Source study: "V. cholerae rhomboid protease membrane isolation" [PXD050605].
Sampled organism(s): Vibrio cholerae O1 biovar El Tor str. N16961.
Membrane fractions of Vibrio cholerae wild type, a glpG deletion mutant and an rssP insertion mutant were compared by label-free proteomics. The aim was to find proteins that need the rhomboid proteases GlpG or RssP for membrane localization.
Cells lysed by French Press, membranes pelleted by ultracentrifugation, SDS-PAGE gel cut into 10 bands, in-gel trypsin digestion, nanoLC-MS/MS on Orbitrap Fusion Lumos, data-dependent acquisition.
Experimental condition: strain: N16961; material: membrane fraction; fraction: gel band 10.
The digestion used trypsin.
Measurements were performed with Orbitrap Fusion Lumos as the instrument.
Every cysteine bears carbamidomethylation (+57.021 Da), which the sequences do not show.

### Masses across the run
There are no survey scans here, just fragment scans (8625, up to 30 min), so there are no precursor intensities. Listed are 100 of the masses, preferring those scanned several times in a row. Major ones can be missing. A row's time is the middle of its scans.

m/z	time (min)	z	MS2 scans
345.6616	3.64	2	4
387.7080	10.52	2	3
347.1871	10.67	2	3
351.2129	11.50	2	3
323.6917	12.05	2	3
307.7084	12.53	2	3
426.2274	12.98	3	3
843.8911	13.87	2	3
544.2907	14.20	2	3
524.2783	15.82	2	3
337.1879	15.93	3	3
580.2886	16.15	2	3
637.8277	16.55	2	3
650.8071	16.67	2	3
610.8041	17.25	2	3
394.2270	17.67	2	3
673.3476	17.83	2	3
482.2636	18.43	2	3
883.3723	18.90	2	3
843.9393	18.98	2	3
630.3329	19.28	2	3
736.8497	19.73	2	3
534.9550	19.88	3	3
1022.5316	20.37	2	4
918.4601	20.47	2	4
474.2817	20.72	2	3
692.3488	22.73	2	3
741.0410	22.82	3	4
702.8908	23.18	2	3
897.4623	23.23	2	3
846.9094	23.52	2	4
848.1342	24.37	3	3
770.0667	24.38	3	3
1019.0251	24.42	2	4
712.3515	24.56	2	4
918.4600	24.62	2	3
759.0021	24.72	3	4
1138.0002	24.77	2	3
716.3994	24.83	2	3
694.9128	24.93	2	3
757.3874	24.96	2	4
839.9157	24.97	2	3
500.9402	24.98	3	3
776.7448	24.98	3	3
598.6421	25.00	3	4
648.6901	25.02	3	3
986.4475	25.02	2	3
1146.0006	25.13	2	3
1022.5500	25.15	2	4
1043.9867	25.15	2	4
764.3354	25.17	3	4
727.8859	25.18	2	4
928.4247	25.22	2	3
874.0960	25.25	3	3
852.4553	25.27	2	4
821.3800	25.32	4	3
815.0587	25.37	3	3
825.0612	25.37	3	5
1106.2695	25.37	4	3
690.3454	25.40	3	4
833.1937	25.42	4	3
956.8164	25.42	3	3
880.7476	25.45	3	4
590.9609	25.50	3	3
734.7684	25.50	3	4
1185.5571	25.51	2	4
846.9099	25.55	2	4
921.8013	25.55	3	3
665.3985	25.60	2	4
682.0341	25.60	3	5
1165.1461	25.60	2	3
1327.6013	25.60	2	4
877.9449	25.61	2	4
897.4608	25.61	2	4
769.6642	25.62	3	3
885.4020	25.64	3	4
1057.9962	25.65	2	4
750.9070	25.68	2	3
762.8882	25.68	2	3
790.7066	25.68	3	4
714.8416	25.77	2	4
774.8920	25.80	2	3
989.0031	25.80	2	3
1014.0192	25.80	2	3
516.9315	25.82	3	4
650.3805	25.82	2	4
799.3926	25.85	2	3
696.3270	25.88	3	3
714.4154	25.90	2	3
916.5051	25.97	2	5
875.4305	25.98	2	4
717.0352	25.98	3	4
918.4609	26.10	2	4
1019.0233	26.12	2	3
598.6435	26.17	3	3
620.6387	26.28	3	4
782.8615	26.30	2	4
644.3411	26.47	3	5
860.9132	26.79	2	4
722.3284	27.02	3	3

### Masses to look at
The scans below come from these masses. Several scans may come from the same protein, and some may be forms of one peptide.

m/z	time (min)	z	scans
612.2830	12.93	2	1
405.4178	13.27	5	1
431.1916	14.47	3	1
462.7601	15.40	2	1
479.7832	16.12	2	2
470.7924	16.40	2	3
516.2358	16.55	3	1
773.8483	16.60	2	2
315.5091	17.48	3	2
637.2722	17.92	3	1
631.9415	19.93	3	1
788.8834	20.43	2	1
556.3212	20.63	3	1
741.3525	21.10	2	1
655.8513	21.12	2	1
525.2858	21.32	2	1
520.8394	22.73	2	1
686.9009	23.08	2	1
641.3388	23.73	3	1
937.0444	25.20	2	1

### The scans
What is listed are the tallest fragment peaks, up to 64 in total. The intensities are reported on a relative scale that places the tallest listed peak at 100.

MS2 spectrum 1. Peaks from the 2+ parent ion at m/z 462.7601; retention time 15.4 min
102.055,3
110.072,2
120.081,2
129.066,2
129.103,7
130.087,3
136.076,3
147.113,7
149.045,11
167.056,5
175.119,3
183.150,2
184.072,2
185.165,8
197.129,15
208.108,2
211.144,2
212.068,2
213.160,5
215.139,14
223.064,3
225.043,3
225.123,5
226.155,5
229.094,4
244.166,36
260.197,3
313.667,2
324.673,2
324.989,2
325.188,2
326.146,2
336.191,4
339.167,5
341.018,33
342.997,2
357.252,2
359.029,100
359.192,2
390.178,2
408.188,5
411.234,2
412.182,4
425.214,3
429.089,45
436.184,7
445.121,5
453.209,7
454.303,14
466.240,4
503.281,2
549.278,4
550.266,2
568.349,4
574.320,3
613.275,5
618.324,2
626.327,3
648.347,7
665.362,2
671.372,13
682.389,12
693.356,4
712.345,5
Matched peaks: 147.113 y_1+ | 244.166 y_2+ | 357.252 y_3+ | 454.303 y_4+ | 568.349 y_5+ | 682.389 y_6+ | 129.103 y_1-H2O+ | 130.087 y_1-NH3+ | 226.155 y_2-H2O+ | 665.362 y_6-NH3+ | 225.123 b_2-H2O+ | 339.167 b_3-H2O+ | 453.209 b_4-H2O+ | 550.266 b_5-H2O+ | 102.055 a_1+ | 215.139 a_2+ | 325.188 int NPL | 326.146 int NNP
Peptide: ELNNPLPK - confident
Source protein: Cbb3-type cytochrome c oxidase subunit (VC_1439, Q9KS22)

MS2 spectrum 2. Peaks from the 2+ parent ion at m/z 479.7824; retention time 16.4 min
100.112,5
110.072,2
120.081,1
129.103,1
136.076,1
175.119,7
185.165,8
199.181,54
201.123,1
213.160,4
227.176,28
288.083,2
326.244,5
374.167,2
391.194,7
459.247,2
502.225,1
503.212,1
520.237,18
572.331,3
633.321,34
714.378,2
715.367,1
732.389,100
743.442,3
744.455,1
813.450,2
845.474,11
Matched peaks: 175.119 y_1+ | 391.194 y_3+ | 520.237 y_4+ | 633.321 y_5+ | 732.389 y_6+ | 845.474 y_7+ | 227.176 b_2+ | 326.244 b_3+ | 374.167 y_3-NH3+ | 502.225 y_4-H2O+ | 503.212 y_4-NH3+ | 714.378 y_6-H2O+ | 715.367 y_6-NH3+ | 199.181 a_2+ | 185.165 int IV-CO | 213.160 int IV
Peptide: IIVIESER - confident
Source protein: Purine-binding chemotaxis protein CheW (VC_2059, Q9KQE1)

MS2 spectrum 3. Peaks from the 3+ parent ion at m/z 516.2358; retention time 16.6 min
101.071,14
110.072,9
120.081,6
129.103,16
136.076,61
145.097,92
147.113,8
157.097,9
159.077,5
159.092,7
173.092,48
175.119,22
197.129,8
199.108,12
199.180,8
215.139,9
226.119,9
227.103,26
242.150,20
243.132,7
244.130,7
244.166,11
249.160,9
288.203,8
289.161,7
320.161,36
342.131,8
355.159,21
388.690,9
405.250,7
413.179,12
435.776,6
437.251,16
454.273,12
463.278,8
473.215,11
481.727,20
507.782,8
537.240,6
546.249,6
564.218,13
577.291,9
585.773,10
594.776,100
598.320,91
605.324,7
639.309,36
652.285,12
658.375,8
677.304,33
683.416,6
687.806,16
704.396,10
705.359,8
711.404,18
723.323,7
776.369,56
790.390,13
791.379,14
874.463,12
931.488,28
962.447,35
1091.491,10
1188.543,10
Matched peaks: 175.119 y_1+ | 437.251 y_3+ | 639.309 y_5+ | 320.161 y_5++ | 776.369 y_6+ | 388.690 y_6++ | 962.447 y_7+ | 481.727 y_7++ | 1091.491 y_8+ | 546.249 y_8++ | 1188.543 y_9+ | 594.776 y_9++ | 652.285 y_10++ | 687.806 y_11++ | 723.323 y_12++ | 173.092 b_2+ | 244.130 b_3+ | 473.215 y_7-NH3++ | 537.240 y_8-H2O++ | 585.773 y_9-H2O++ | 226.119 b_3-H2O+ | 145.097 a_2+ | 199.108 int PE-CO | 227.103 int PE | 342.131 int DPE | 355.159 int AADP | 413.179 int PEW | 110.072 imm(H) | 136.076 imm(Y) | 159.092 imm(W)
Peptide: TAADPEWHSDYVR - confident
Source protein: HPt domain-containing protein (VC_1080, Q9KT25)

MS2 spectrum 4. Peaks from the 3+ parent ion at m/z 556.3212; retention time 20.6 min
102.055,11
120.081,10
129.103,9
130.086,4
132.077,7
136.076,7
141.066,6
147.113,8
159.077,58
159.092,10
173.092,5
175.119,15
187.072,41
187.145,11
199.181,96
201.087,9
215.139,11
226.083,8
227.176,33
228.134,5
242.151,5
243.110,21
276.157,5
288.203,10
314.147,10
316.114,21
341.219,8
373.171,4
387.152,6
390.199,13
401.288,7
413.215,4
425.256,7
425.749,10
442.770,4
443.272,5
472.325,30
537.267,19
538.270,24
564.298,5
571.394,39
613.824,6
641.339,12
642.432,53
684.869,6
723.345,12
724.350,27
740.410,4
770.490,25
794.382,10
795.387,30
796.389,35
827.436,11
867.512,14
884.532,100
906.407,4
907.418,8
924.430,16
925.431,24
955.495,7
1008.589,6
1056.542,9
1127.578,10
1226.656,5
Matched peaks: 175.119 y_1+ | 425.256 y_3+ | 641.339 y_5+ | 740.410 y_6+ | 827.436 y_7+ | 955.495 y_8+ | 1056.542 y_9+ | 1127.578 y_10+ | 564.298 y_10++ | 1226.656 y_11+ | 613.824 y_11++ | 227.176 b_2+ | 199.181 a_2+ | 102.055 imm(E)
Peptide: LITIVATQSVSELHR - confident
Source protein: HPt domain-containing protein (VC_1080, Q9KT25)
Likely interfering peptide: LINQAVAIIR/2 at m/z 555.85, with 288.203 y_2+ | 341.219 b_3+ | 401.288 y_3+ | 472.325 y_4+ | 571.394 y_5+ | 642.432 y_6+ | 770.490 y_7+ | 884.532 y_8+

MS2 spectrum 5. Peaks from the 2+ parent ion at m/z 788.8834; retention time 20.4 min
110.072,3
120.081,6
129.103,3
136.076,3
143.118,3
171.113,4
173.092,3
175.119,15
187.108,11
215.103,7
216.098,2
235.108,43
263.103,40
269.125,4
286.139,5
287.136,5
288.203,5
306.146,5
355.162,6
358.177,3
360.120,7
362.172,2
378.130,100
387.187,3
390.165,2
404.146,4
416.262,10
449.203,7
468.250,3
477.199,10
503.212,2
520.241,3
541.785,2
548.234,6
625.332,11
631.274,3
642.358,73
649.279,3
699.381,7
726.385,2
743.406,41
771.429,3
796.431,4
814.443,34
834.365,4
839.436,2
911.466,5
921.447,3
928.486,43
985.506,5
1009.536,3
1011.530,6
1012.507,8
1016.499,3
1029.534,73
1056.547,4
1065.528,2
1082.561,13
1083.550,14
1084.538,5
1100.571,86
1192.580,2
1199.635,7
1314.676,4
Matched peaks: 175.119 y_1+ | 288.203 y_2+ | 416.262 y_3+ | 642.358 y_5+ | 743.406 y_6+ | 814.443 y_7+ | 928.486 y_8+ | 1029.534 y_9+ | 1100.571 y_10+ | 1199.635 y_11+ | 1314.676 y_12+ | 263.103 b_2+ | 378.130 b_3+ | 477.199 b_4+ | 548.234 b_5+ | 649.279 b_6+ | 834.365 b_8+ | 625.332 y_5-NH3+ | 726.385 y_6-NH3+ | 796.431 y_7-H2O+ | 911.466 y_8-NH3+ | 1011.530 y_9-H2O+ | 1012.507 y_9-NH3+ | 1082.561 y_10-H2O+ | 1083.550 y_10-NH3+ | 541.785 y_10-H2O++ | 360.120 b_3-H2O+ | 631.274 b_6-H2O+ | 235.108 a_2+ | 449.203 a_4+ | 520.241 a_5+ | 143.118 int VA-CO | 171.113 int VA | 173.092 int AT | 187.108 int DV-CO | 215.103 int DV | 216.098 int TN | 269.125 int ATN-H2O | 286.139 int DVA | 287.136 int ATN | 355.162 int PEQ | 362.172 int FDV | 387.187 int DVAT | 120.081 imm(F)
Peptide: DFDVATNATPEQLR - confident
Source protein: Poly(A) polymerase I (pcnB, Q9KUC8)

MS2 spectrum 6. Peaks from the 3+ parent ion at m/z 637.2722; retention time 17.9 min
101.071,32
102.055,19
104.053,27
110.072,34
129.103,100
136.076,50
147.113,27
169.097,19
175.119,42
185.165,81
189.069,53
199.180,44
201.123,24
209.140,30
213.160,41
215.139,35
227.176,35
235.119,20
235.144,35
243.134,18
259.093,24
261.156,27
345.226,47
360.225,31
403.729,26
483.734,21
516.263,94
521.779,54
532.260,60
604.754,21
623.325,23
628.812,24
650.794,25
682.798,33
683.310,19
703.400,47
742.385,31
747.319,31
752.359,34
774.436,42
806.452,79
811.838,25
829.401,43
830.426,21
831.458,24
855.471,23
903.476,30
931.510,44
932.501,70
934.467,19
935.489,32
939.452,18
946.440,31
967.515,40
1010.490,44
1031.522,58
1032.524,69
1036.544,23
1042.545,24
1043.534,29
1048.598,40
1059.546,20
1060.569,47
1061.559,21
Matched peaks: 175.119 y_1+ | 345.226 y_3+ | 752.359 y_6+ | 946.440 y_8+ | 604.754 y_10++ | 682.798 y_12++ | 747.319 y_13++ | 811.838 y_14++ | 189.069 b_2+ | 102.055 imm(E) | 104.053 imm(M) | 110.072 imm(H) | 136.076 imm(Y)
Peptide: MGVEEGVDM(+15.99)GHEYDGIR - confident
Source protein: Cbb3-type cytochrome c oxidase subunit (VC_1439, Q9KS22)
Likely interfering peptide: ELEEAGATVEVK/2 at m/z 637.82, with 147.113 y_1+ | 243.134 b_2+ | 703.400 y_7+ | 774.436 y_8+ | 903.476 y_9+ | 1032.524 y_10+

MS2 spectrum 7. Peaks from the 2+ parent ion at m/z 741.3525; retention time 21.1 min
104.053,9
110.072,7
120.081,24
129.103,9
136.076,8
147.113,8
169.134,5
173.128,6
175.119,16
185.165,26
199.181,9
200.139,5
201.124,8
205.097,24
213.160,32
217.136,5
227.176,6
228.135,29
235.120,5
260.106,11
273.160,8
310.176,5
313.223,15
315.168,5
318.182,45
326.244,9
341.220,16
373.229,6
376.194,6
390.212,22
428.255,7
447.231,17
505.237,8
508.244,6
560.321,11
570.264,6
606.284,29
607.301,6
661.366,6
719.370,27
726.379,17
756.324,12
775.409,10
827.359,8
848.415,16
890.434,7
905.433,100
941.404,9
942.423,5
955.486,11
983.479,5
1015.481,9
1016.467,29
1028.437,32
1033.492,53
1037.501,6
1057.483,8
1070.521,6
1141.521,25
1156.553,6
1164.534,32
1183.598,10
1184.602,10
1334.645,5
Matched peaks: 175.119 y_1+ | 390.212 y_3+ | 505.237 y_4+ | 606.284 y_5+ | 719.370 y_6+ | 848.415 y_7+ | 905.433 y_8+ | 1033.492 y_9+ | 1164.534 y_10+ | 1334.645 y_12+ | 205.097 b_2+ | 318.182 b_3+ | 1015.481 y_9-H2O+ | 1016.467 y_9-NH3+ | 508.244 y_9-H2O++ | 260.106 int MQ | 104.053 imm(M) | 120.081 imm(F)
Peptide: FGLMQGEITDNTR - fairly confident
Source protein: Purine-binding chemotaxis protein CheW (VC_2059, Q9KQE1)
Likely interfering peptide: GGLILSNAGEEMYK/2 at m/z 741.37, with 147.113 y_1+ | 228.135 b_3+ | 310.176 y_2+ | 341.220 b_4+ | 570.264 y_4+ | 756.324 y_6+ | 827.359 y_7+ | 941.404 y_8+ | 1028.437 y_9+ | 1141.521 y_10+

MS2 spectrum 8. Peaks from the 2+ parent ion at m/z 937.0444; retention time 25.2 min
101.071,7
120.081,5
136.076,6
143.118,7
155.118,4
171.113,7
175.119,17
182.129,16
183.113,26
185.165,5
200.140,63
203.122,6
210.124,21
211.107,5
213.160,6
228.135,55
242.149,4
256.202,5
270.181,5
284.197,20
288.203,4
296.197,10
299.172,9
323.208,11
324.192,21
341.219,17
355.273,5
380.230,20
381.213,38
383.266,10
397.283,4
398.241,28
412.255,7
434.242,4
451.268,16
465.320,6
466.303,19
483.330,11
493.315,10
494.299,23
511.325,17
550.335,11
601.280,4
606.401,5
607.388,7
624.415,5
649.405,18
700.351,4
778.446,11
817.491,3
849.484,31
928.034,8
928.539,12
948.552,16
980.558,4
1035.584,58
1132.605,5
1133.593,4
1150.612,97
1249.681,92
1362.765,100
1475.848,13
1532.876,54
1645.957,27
Matched peaks: 175.119 y_1+ | 288.203 y_2+ | 451.268 y_3+ | 550.335 y_4+ | 649.405 y_5+ | 778.446 y_6+ | 849.484 y_7+ | 948.552 y_8+ | 1035.584 y_9+ | 1150.612 y_10+ | 1249.681 y_11+ | 1362.765 y_12+ | 1475.848 y_13+ | 1532.876 y_14+ | 1645.957 y_15+ | 228.135 b_2+ | 341.219 b_3+ | 398.241 b_4+ | 511.325 b_5+ | 624.415 b_6+ | 434.242 y_3-NH3+ | 1132.605 y_10-H2O+ | 1133.593 y_10-NH3+ | 210.124 b_2-H2O+ | 211.107 b_2-NH3+ | 323.208 b_3-H2O+ | 324.192 b_3-NH3+ | 380.230 b_4-H2O+ | 381.213 b_4-NH3+ | 493.315 b_5-H2O+ | 494.299 b_5-NH3+ | 606.401 b_6-H2O+ | 607.388 b_6-NH3+ | 101.071 a_1+ | 200.140 a_2+ | 483.330 a_5+ | 928.034 precursor-H2O++ | 928.539 precursor-NH3++ | 143.118 int IG-CO | 171.113 int IG | 185.165 int VI-CO | 213.160 int VI | 270.181 int VIG | 284.197 int IGI | 383.266 int VIGI | 397.283 int IGIL | 136.076 imm(Y)
Peptide: QVIGILVDSVAEVVYLR - confident
Source protein: Purine-binding chemotaxis protein CheW (VC_2059, Q9KQE1)

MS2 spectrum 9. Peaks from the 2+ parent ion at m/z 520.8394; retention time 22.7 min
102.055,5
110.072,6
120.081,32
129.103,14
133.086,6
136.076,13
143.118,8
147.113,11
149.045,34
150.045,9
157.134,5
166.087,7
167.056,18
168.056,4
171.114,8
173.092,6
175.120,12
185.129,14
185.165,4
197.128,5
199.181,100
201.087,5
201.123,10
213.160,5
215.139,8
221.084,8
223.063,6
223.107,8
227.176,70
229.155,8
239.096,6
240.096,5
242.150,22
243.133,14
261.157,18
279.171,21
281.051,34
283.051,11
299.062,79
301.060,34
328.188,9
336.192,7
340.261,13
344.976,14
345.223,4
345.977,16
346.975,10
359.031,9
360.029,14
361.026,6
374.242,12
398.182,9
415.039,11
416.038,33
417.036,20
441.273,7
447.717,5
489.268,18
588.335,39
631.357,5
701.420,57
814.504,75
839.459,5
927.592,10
Matched peaks: 147.113 y_1+ | 261.157 y_2+ | 374.242 y_3+ | 489.268 y_4+ | 588.335 y_5+ | 701.420 y_6+ | 814.504 y_7+ | 927.592 y_8+ | 227.176 b_2+ | 340.261 b_3+ | 129.103 y_1-H2O+ | 199.181 a_2+ | 328.188 int LVD | 441.273 int ILVD
Peptide: LLILVDLNK - confident
Source protein: Purine-binding chemotaxis protein CheW (VC_2059, Q9KQE1)

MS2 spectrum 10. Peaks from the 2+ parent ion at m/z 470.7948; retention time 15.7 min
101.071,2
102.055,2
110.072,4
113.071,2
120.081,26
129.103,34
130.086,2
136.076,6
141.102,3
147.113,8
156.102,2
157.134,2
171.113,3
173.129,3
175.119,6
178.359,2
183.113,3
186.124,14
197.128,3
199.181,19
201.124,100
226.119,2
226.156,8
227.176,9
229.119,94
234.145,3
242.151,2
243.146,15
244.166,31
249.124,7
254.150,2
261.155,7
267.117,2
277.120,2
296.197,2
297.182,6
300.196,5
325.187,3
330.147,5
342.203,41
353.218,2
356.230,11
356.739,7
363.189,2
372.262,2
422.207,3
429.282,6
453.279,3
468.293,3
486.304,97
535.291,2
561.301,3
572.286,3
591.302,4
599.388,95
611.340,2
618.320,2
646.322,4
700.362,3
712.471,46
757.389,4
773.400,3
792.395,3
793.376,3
Matched peaks: 147.113 y_1+ | 244.166 y_2+ | 372.262 y_3+ | 429.282 y_4+ | 486.304 y_5+ | 599.388 y_6+ | 300.196 y_6++ | 712.471 y_7+ | 356.739 y_7++ | 229.119 b_2+ | 342.203 b_3+ | 129.103 y_1-H2O+ | 130.086 y_1-NH3+ | 226.156 y_2-H2O+ | 201.124 a_2+ | 171.113 int LG | 186.124 int GK | 199.181 int LL-CO | 227.176 int LL | 243.146 int GGK | 356.230 int LGGK
Peptide: DLLLGGKPK - confident
Source protein: Poly(A) polymerase I (pcnB, Q9KUC8)

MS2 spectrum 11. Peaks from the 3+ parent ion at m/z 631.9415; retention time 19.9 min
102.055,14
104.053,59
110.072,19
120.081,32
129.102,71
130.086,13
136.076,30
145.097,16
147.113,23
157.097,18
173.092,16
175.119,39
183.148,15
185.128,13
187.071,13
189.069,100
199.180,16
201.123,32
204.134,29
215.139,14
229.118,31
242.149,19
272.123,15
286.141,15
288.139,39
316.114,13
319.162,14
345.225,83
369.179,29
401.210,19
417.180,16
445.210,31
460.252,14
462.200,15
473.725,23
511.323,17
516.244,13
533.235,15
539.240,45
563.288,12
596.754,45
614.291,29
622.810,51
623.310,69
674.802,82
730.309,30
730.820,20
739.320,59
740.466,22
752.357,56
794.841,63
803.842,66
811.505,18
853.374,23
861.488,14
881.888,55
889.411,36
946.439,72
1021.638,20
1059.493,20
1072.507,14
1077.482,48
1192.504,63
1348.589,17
Relative to scan 6, this peptide measures about 15.99 Da lighter. Shared peaks include scan 6's b_2+, y_1+, y_3+, y_6+ and y_8+. Shifted by that mass, divided by the ion's charge: that scan's y_10++ to 596.754, y_12++ to 674.802, y_13++ to 739.320, y_14++ to 803.842.
Matched peaks: 175.119 y_1+ | 345.225 y_3+ | 460.252 y_4+ | 623.310 y_5+ | 752.357 y_6+ | 889.411 y_7+ | 445.210 y_7++ | 946.439 y_8+ | 473.725 y_8++ | 1077.482 y_9+ | 539.240 y_9++ | 1192.504 y_10+ | 596.754 y_10++ | 1348.589 y_12+ | 674.802 y_12++ | 739.320 y_13++ | 803.842 y_14++ | 853.374 y_15++ | 881.888 y_16++ | 189.069 b_2+ | 288.139 b_3+ | 417.180 b_4+ | 730.309 y_13-H2O++ | 730.820 y_13-NH3++ | 794.841 y_14-H2O++ | 129.102 int GV-CO | 157.097 int GV | 187.071 int EG | 201.123 int VE-CO | 229.118 int VE | 272.123 int GVD | 286.141 int GVE | 316.114 int EEG | 102.055 imm(E) | 104.053 imm(M) | 110.072 imm(H) | 136.076 imm(Y)
Peptide: MGVEEGVDMGHEYDGIR - confident
Source protein: Cbb3-type cytochrome c oxidase subunit (VC_1439, Q9KS22)

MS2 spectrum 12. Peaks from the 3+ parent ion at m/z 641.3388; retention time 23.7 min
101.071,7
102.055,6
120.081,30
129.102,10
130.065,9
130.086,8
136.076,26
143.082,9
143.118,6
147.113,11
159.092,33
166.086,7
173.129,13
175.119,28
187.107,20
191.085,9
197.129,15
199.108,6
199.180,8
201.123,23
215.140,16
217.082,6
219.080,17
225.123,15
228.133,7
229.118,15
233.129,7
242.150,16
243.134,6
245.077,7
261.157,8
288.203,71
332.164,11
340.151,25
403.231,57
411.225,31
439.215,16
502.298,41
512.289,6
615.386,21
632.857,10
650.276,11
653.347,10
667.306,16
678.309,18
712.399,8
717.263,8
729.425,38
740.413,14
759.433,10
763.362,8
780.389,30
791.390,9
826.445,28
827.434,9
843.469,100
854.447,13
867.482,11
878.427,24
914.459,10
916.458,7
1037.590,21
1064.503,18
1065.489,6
Matched peaks: 147.113 y_1+ | 261.157 y_2+ | 678.309 y_6+ | 791.390 y_7+ | 878.427 y_8+ | 1064.503 y_9+ | 242.150 b_2+ | 759.433 b_7+ | 129.102 y_1-H2O+ | 130.086 y_1-NH3+ | 225.123 b_2-NH3+ | 101.071 imm(Q) | 102.055 imm(E) | 136.076 imm(Y) | 159.092 imm(W)
Peptide: IQLVAAYVWSLSNSENK - confident
Source protein: Cbb3-type cytochrome c oxidase subunit (VC_1439, Q9KS22)
Likely interfering peptide: SMIIPTMIGLTIAVHNGR/3 at m/z 642.02, with 175.119 y_1+ | 219.080 b_2+ | 332.164 b_3+ | 653.347 y_6+ | 867.482 y_8+ | 1037.590 y_10+

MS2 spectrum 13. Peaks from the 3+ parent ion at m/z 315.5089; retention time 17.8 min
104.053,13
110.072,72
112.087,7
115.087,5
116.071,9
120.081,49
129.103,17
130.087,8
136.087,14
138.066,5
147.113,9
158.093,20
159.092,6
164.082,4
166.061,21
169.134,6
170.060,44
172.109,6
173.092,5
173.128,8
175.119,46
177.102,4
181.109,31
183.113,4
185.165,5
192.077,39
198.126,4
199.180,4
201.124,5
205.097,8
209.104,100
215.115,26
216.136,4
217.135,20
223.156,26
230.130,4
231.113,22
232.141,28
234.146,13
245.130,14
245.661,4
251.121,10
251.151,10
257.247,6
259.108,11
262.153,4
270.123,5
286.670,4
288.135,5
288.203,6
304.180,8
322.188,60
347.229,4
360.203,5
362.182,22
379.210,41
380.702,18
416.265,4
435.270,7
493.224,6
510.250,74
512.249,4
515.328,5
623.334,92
Matched peaks: 175.119 y_1+ | 232.141 y_2+ | 379.210 y_3+ | 510.250 y_4+ | 623.334 y_5+ | 380.702 y_6++ | 322.188 b_3+ | 435.270 b_4+ | 158.093 y_1-NH3+ | 215.115 y_2-NH3+ | 362.182 y_3-NH3+ | 493.224 y_4-NH3+ | 304.180 b_3-H2O+ | 177.102 int FG-CO | 181.109 int AH-CO | 205.097 int FG | 209.104 int AH | 217.135 int IM-CO | 223.156 int HI-CO | 245.130 int IM | 251.151 int HI | 104.053 imm(M) | 110.072 imm(H) | 112.087 imm(R-NH3) | 120.081 imm(F)
Peptide: LAHIMFGR - confident
Source protein: Poly(A) polymerase I (pcnB, Q9KUC8)

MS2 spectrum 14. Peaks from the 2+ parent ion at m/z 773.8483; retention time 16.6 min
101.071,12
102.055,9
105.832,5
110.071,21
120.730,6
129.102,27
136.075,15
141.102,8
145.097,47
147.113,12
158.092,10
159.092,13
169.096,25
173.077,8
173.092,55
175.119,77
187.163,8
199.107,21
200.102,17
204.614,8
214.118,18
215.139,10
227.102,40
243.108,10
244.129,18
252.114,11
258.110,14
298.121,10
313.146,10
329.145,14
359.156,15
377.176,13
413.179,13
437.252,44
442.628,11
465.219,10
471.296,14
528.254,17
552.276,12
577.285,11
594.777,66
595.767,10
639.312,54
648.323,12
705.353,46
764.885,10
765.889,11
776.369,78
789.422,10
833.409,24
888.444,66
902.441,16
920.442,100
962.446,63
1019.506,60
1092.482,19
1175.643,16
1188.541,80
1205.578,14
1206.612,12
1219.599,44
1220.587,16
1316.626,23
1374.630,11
The same neutral mass as scan 3, in a different charge state and at about the same time. Recurring here: that scan's b_3+, y_1+, y_3+, y_5+, y_6+, y_7+, y_9+ and y_9++.
Matched peaks: 175.119 y_1+ | 437.252 y_3+ | 552.276 y_4+ | 639.312 y_5+ | 776.369 y_6+ | 962.446 y_7+ | 1188.541 y_9+ | 594.777 y_9++ | 173.092 b_2+ | 244.129 b_3+ | 359.156 b_4+ | 158.092 y_1-NH3+ | 145.097 a_2+ | 199.107 int PE-CO | 227.102 int PE | 258.110 int AAD | 413.179 int PEW | 102.055 imm(E) | 110.071 imm(H) | 136.075 imm(Y) | 159.092 imm(W)
Peptide: TAADPEWHSDYVR - confident
Source protein: HPt domain-containing protein (VC_1080, Q9KT25)

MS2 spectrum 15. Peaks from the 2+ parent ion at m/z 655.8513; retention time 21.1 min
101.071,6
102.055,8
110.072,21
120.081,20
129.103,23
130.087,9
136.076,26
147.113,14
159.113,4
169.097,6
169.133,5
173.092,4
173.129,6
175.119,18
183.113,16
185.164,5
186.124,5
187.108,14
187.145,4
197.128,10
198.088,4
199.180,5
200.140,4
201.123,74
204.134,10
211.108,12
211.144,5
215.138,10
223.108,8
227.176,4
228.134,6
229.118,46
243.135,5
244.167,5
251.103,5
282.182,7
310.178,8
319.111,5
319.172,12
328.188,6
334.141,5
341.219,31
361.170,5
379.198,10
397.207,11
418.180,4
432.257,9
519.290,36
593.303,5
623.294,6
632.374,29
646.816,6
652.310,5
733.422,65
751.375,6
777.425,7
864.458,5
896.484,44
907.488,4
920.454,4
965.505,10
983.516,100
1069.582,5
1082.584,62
Matched peaks: 175.119 y_1+ | 319.172 y_3+ | 432.257 y_4+ | 519.290 y_5+ | 632.374 y_6+ | 733.422 y_7+ | 896.484 y_8+ | 983.516 y_9+ | 1082.584 y_10+ | 229.118 b_2+ | 328.188 b_3+ | 965.505 y_9-H2O+ | 211.108 b_2-H2O+ | 310.178 b_3-H2O+ | 397.207 b_4-H2O+ | 102.055 a_1+ | 201.123 a_2+ | 159.113 int VS-CO | 169.097 int VS-H2O | 187.108 int VS | 187.145 int TL-CO | 197.128 int TL-H2O | 215.138 int TL | 223.108 int SY-CO | 251.103 int SY | 136.076 imm(Y)
Peptide: EVVSYTLSLSGR - confident
Source protein: Cbb3-type cytochrome c oxidase subunit (VC_1439, Q9KS22)

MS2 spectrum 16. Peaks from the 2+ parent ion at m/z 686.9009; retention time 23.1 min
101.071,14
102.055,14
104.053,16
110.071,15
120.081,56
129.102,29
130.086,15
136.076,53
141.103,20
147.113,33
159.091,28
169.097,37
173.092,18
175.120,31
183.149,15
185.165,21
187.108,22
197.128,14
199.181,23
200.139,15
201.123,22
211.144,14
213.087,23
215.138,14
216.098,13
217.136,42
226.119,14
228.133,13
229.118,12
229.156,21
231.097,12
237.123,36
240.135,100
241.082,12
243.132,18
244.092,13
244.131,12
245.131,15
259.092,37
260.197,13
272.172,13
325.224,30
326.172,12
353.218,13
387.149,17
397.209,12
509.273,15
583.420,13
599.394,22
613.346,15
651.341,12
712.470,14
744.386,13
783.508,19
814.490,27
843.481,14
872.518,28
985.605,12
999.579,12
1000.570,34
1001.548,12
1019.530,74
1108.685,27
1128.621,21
Matched peaks: 175.120 y_1+ | 272.172 y_2+ | 599.394 y_5+ | 712.470 y_6+ | 783.508 y_7+ | 1108.685 y_10+ | 237.123 a_2+ | 136.076 imm(Y)
Peptide: TYPDLALTIIPR - leaning
Source protein: Poly(A) polymerase I (pcnB, Q9KUC8), if the peptide is right

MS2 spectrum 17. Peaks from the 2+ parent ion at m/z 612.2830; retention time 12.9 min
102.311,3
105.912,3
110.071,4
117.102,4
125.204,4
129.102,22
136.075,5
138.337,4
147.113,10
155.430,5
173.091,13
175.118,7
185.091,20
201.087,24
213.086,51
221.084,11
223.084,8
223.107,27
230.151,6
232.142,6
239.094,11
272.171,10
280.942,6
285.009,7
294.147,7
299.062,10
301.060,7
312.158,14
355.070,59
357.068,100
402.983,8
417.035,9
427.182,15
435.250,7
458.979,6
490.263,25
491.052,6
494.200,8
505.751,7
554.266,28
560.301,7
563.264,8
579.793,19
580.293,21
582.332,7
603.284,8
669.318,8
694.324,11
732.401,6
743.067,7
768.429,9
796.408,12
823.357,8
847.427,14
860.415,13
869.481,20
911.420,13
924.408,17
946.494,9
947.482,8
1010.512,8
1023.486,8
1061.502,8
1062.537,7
Matched peaks: 175.118 y_1+ | 232.142 y_2+ | 494.200 y_4+ | 694.324 y_6+ | 823.357 y_7+ | 924.408 y_8+ | 1023.486 y_9+ | 201.087 b_2+ | 860.415 y_8-CH4SO+ | 173.091 a_2+ | 603.284 precursor-H2O++
Peptide: AEVTETVM(+15.99)N(+0.98)GR - fairly confident
Source protein: Cbb3-type cytochrome c oxidase subunit (VC_1439, Q9KS22)

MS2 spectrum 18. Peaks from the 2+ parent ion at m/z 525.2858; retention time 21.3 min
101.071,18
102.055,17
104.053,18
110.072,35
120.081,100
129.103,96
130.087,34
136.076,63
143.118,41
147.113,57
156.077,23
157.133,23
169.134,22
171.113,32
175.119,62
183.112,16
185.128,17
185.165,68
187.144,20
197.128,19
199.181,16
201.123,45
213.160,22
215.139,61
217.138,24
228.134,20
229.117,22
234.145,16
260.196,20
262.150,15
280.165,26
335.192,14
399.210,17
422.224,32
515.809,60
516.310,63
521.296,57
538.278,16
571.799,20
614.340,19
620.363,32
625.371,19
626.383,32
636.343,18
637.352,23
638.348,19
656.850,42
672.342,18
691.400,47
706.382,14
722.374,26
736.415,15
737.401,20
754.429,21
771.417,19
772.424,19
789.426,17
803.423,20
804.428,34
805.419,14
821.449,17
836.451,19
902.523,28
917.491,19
Matched peaks: 175.119 y_1+ | 722.374 y_6+ | 821.449 y_7+ | 229.117 b_2+ | 804.428 y_7-NH3+ | 917.491 y_8-NH3+ | 538.278 b_5-H2O+ | 201.123 a_2+ | 102.055 imm(E) | 120.081 imm(F)
Peptide: DIVEVATFR - tentative; alternatively M(+15.99)LLNNLTSK - doubtful
Source protein: Poly(A) polymerase I (pcnB, Q9KUC8), if the peptide is right

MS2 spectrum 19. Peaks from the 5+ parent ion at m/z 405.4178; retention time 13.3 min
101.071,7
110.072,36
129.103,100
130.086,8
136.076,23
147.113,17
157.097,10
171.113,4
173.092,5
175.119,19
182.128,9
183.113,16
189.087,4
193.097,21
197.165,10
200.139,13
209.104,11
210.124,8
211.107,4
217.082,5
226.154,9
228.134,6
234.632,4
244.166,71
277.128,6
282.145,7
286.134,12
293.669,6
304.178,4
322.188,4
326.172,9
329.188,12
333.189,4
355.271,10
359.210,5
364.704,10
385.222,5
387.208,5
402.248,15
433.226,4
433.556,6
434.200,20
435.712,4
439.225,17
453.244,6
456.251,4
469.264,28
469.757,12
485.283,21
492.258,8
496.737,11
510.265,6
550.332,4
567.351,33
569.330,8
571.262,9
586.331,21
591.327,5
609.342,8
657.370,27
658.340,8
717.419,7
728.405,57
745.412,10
Matched peaks: none made
Peptide: unknown

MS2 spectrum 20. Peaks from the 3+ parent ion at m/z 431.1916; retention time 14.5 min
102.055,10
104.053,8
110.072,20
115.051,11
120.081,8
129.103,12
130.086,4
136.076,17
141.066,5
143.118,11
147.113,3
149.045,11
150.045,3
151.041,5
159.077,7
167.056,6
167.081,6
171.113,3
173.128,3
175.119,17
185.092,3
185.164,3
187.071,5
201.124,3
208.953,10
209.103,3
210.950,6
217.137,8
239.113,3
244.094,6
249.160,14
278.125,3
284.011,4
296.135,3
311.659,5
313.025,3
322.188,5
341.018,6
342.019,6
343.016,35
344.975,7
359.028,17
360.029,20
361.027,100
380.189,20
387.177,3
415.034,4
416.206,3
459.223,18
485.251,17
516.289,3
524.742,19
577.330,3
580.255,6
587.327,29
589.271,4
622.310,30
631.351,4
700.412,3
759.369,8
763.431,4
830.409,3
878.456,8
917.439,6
Matched peaks: 175.119 y_1+ | 830.409 y_7+ | 917.439 y_8+ | 459.223 y_8++ | 524.742 y_9++ | 589.271 y_10++ | 244.094 b_2+ | 580.255 y_10-H2O++ | 102.055 imm(E) | 104.053 imm(M)
Peptide: NEMSDLNANQR - fairly confident
Source protein: Toxin HigB-2 (higB-2, Q9KMA6)

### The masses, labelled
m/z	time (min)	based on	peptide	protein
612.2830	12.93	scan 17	AEVTETVM(+15.99)N(+0.98)GR	Cbb3-type cytochrome c oxidase subunit (Q9KS22)
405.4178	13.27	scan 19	no label	-
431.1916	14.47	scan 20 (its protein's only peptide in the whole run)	NEMSDLNANQR	higB-2 (rests on one peptide)
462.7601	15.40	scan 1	ELNNPLPK	Cbb3-type cytochrome c oxidase subunit (Q9KS22)
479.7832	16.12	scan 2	IIVIESER	Purine-binding chemotaxis protein CheW (Q9KQE1)
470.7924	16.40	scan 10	DLLLGGKPK	pcnB
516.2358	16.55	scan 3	TAADPEWHSDYVR	HPt domain-containing protein (Q9KT25)
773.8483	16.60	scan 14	TAADPEWHSDYVR	HPt domain-containing protein (Q9KT25)
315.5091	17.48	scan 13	LAHIMFGR	pcnB
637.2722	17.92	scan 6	MGVEEGVDM(+15.99)GHEYDGIR	Cbb3-type cytochrome c oxidase subunit (Q9KS22)
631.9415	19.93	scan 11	MGVEEGVDMGHEYDGIR	Cbb3-type cytochrome c oxidase subunit (Q9KS22)
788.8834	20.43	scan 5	DFDVATNATPEQLR	pcnB
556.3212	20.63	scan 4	LITIVATQSVSELHR	HPt domain-containing protein (Q9KT25)
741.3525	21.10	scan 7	FGLMQGEITDNTR	Purine-binding chemotaxis protein CheW (Q9KQE1)
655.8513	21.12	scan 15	EVVSYTLSLSGR	Cbb3-type cytochrome c oxidase subunit (Q9KS22)
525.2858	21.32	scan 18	DIVEVATFR (uncertain)	pcnB, if the peptide is right
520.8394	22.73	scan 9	LLILVDLNK	Purine-binding chemotaxis protein CheW (Q9KQE1)
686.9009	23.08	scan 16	TYPDLALTIIPR (uncertain)	pcnB, if the peptide is right
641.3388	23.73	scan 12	IQLVAAYVWSLSNSENK	Cbb3-type cytochrome c oxidase subunit (Q9KS22)
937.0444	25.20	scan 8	QVIGILVDSVAEVVYLR	Purine-binding chemotaxis protein CheW (Q9KQE1)

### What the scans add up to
- Scans 1, 6, 11, 12, 15 and 17: 5 peptides of Cbb3-type cytochrome c oxidase subunit (VC_1439, Q9KS22). These scans cover residues 32-56, 225-236, 284-294 and 310-326 of its 326 residues.
- Scans 2, 7, 8 and 9: 4 peptides of Purine-binding chemotaxis protein CheW (VC_2059, Q9KQE1). These scans cover residues 87-124 and 153-161 of its 174 residues.
- Scans 3, 4 and 14: 2 peptides of HPt domain-containing protein (VC_1080, Q9KT25). These scans cover residues 39-53 and 81-93 of its 121 residues.
- Scans 5, 10 and 13: 3 peptides of Poly(A) polymerase I (pcnB, Q9KUC8). These scans cover residues 61-83 and 98-105 of its 457 residues. Scans 16 and 18 may belong here too.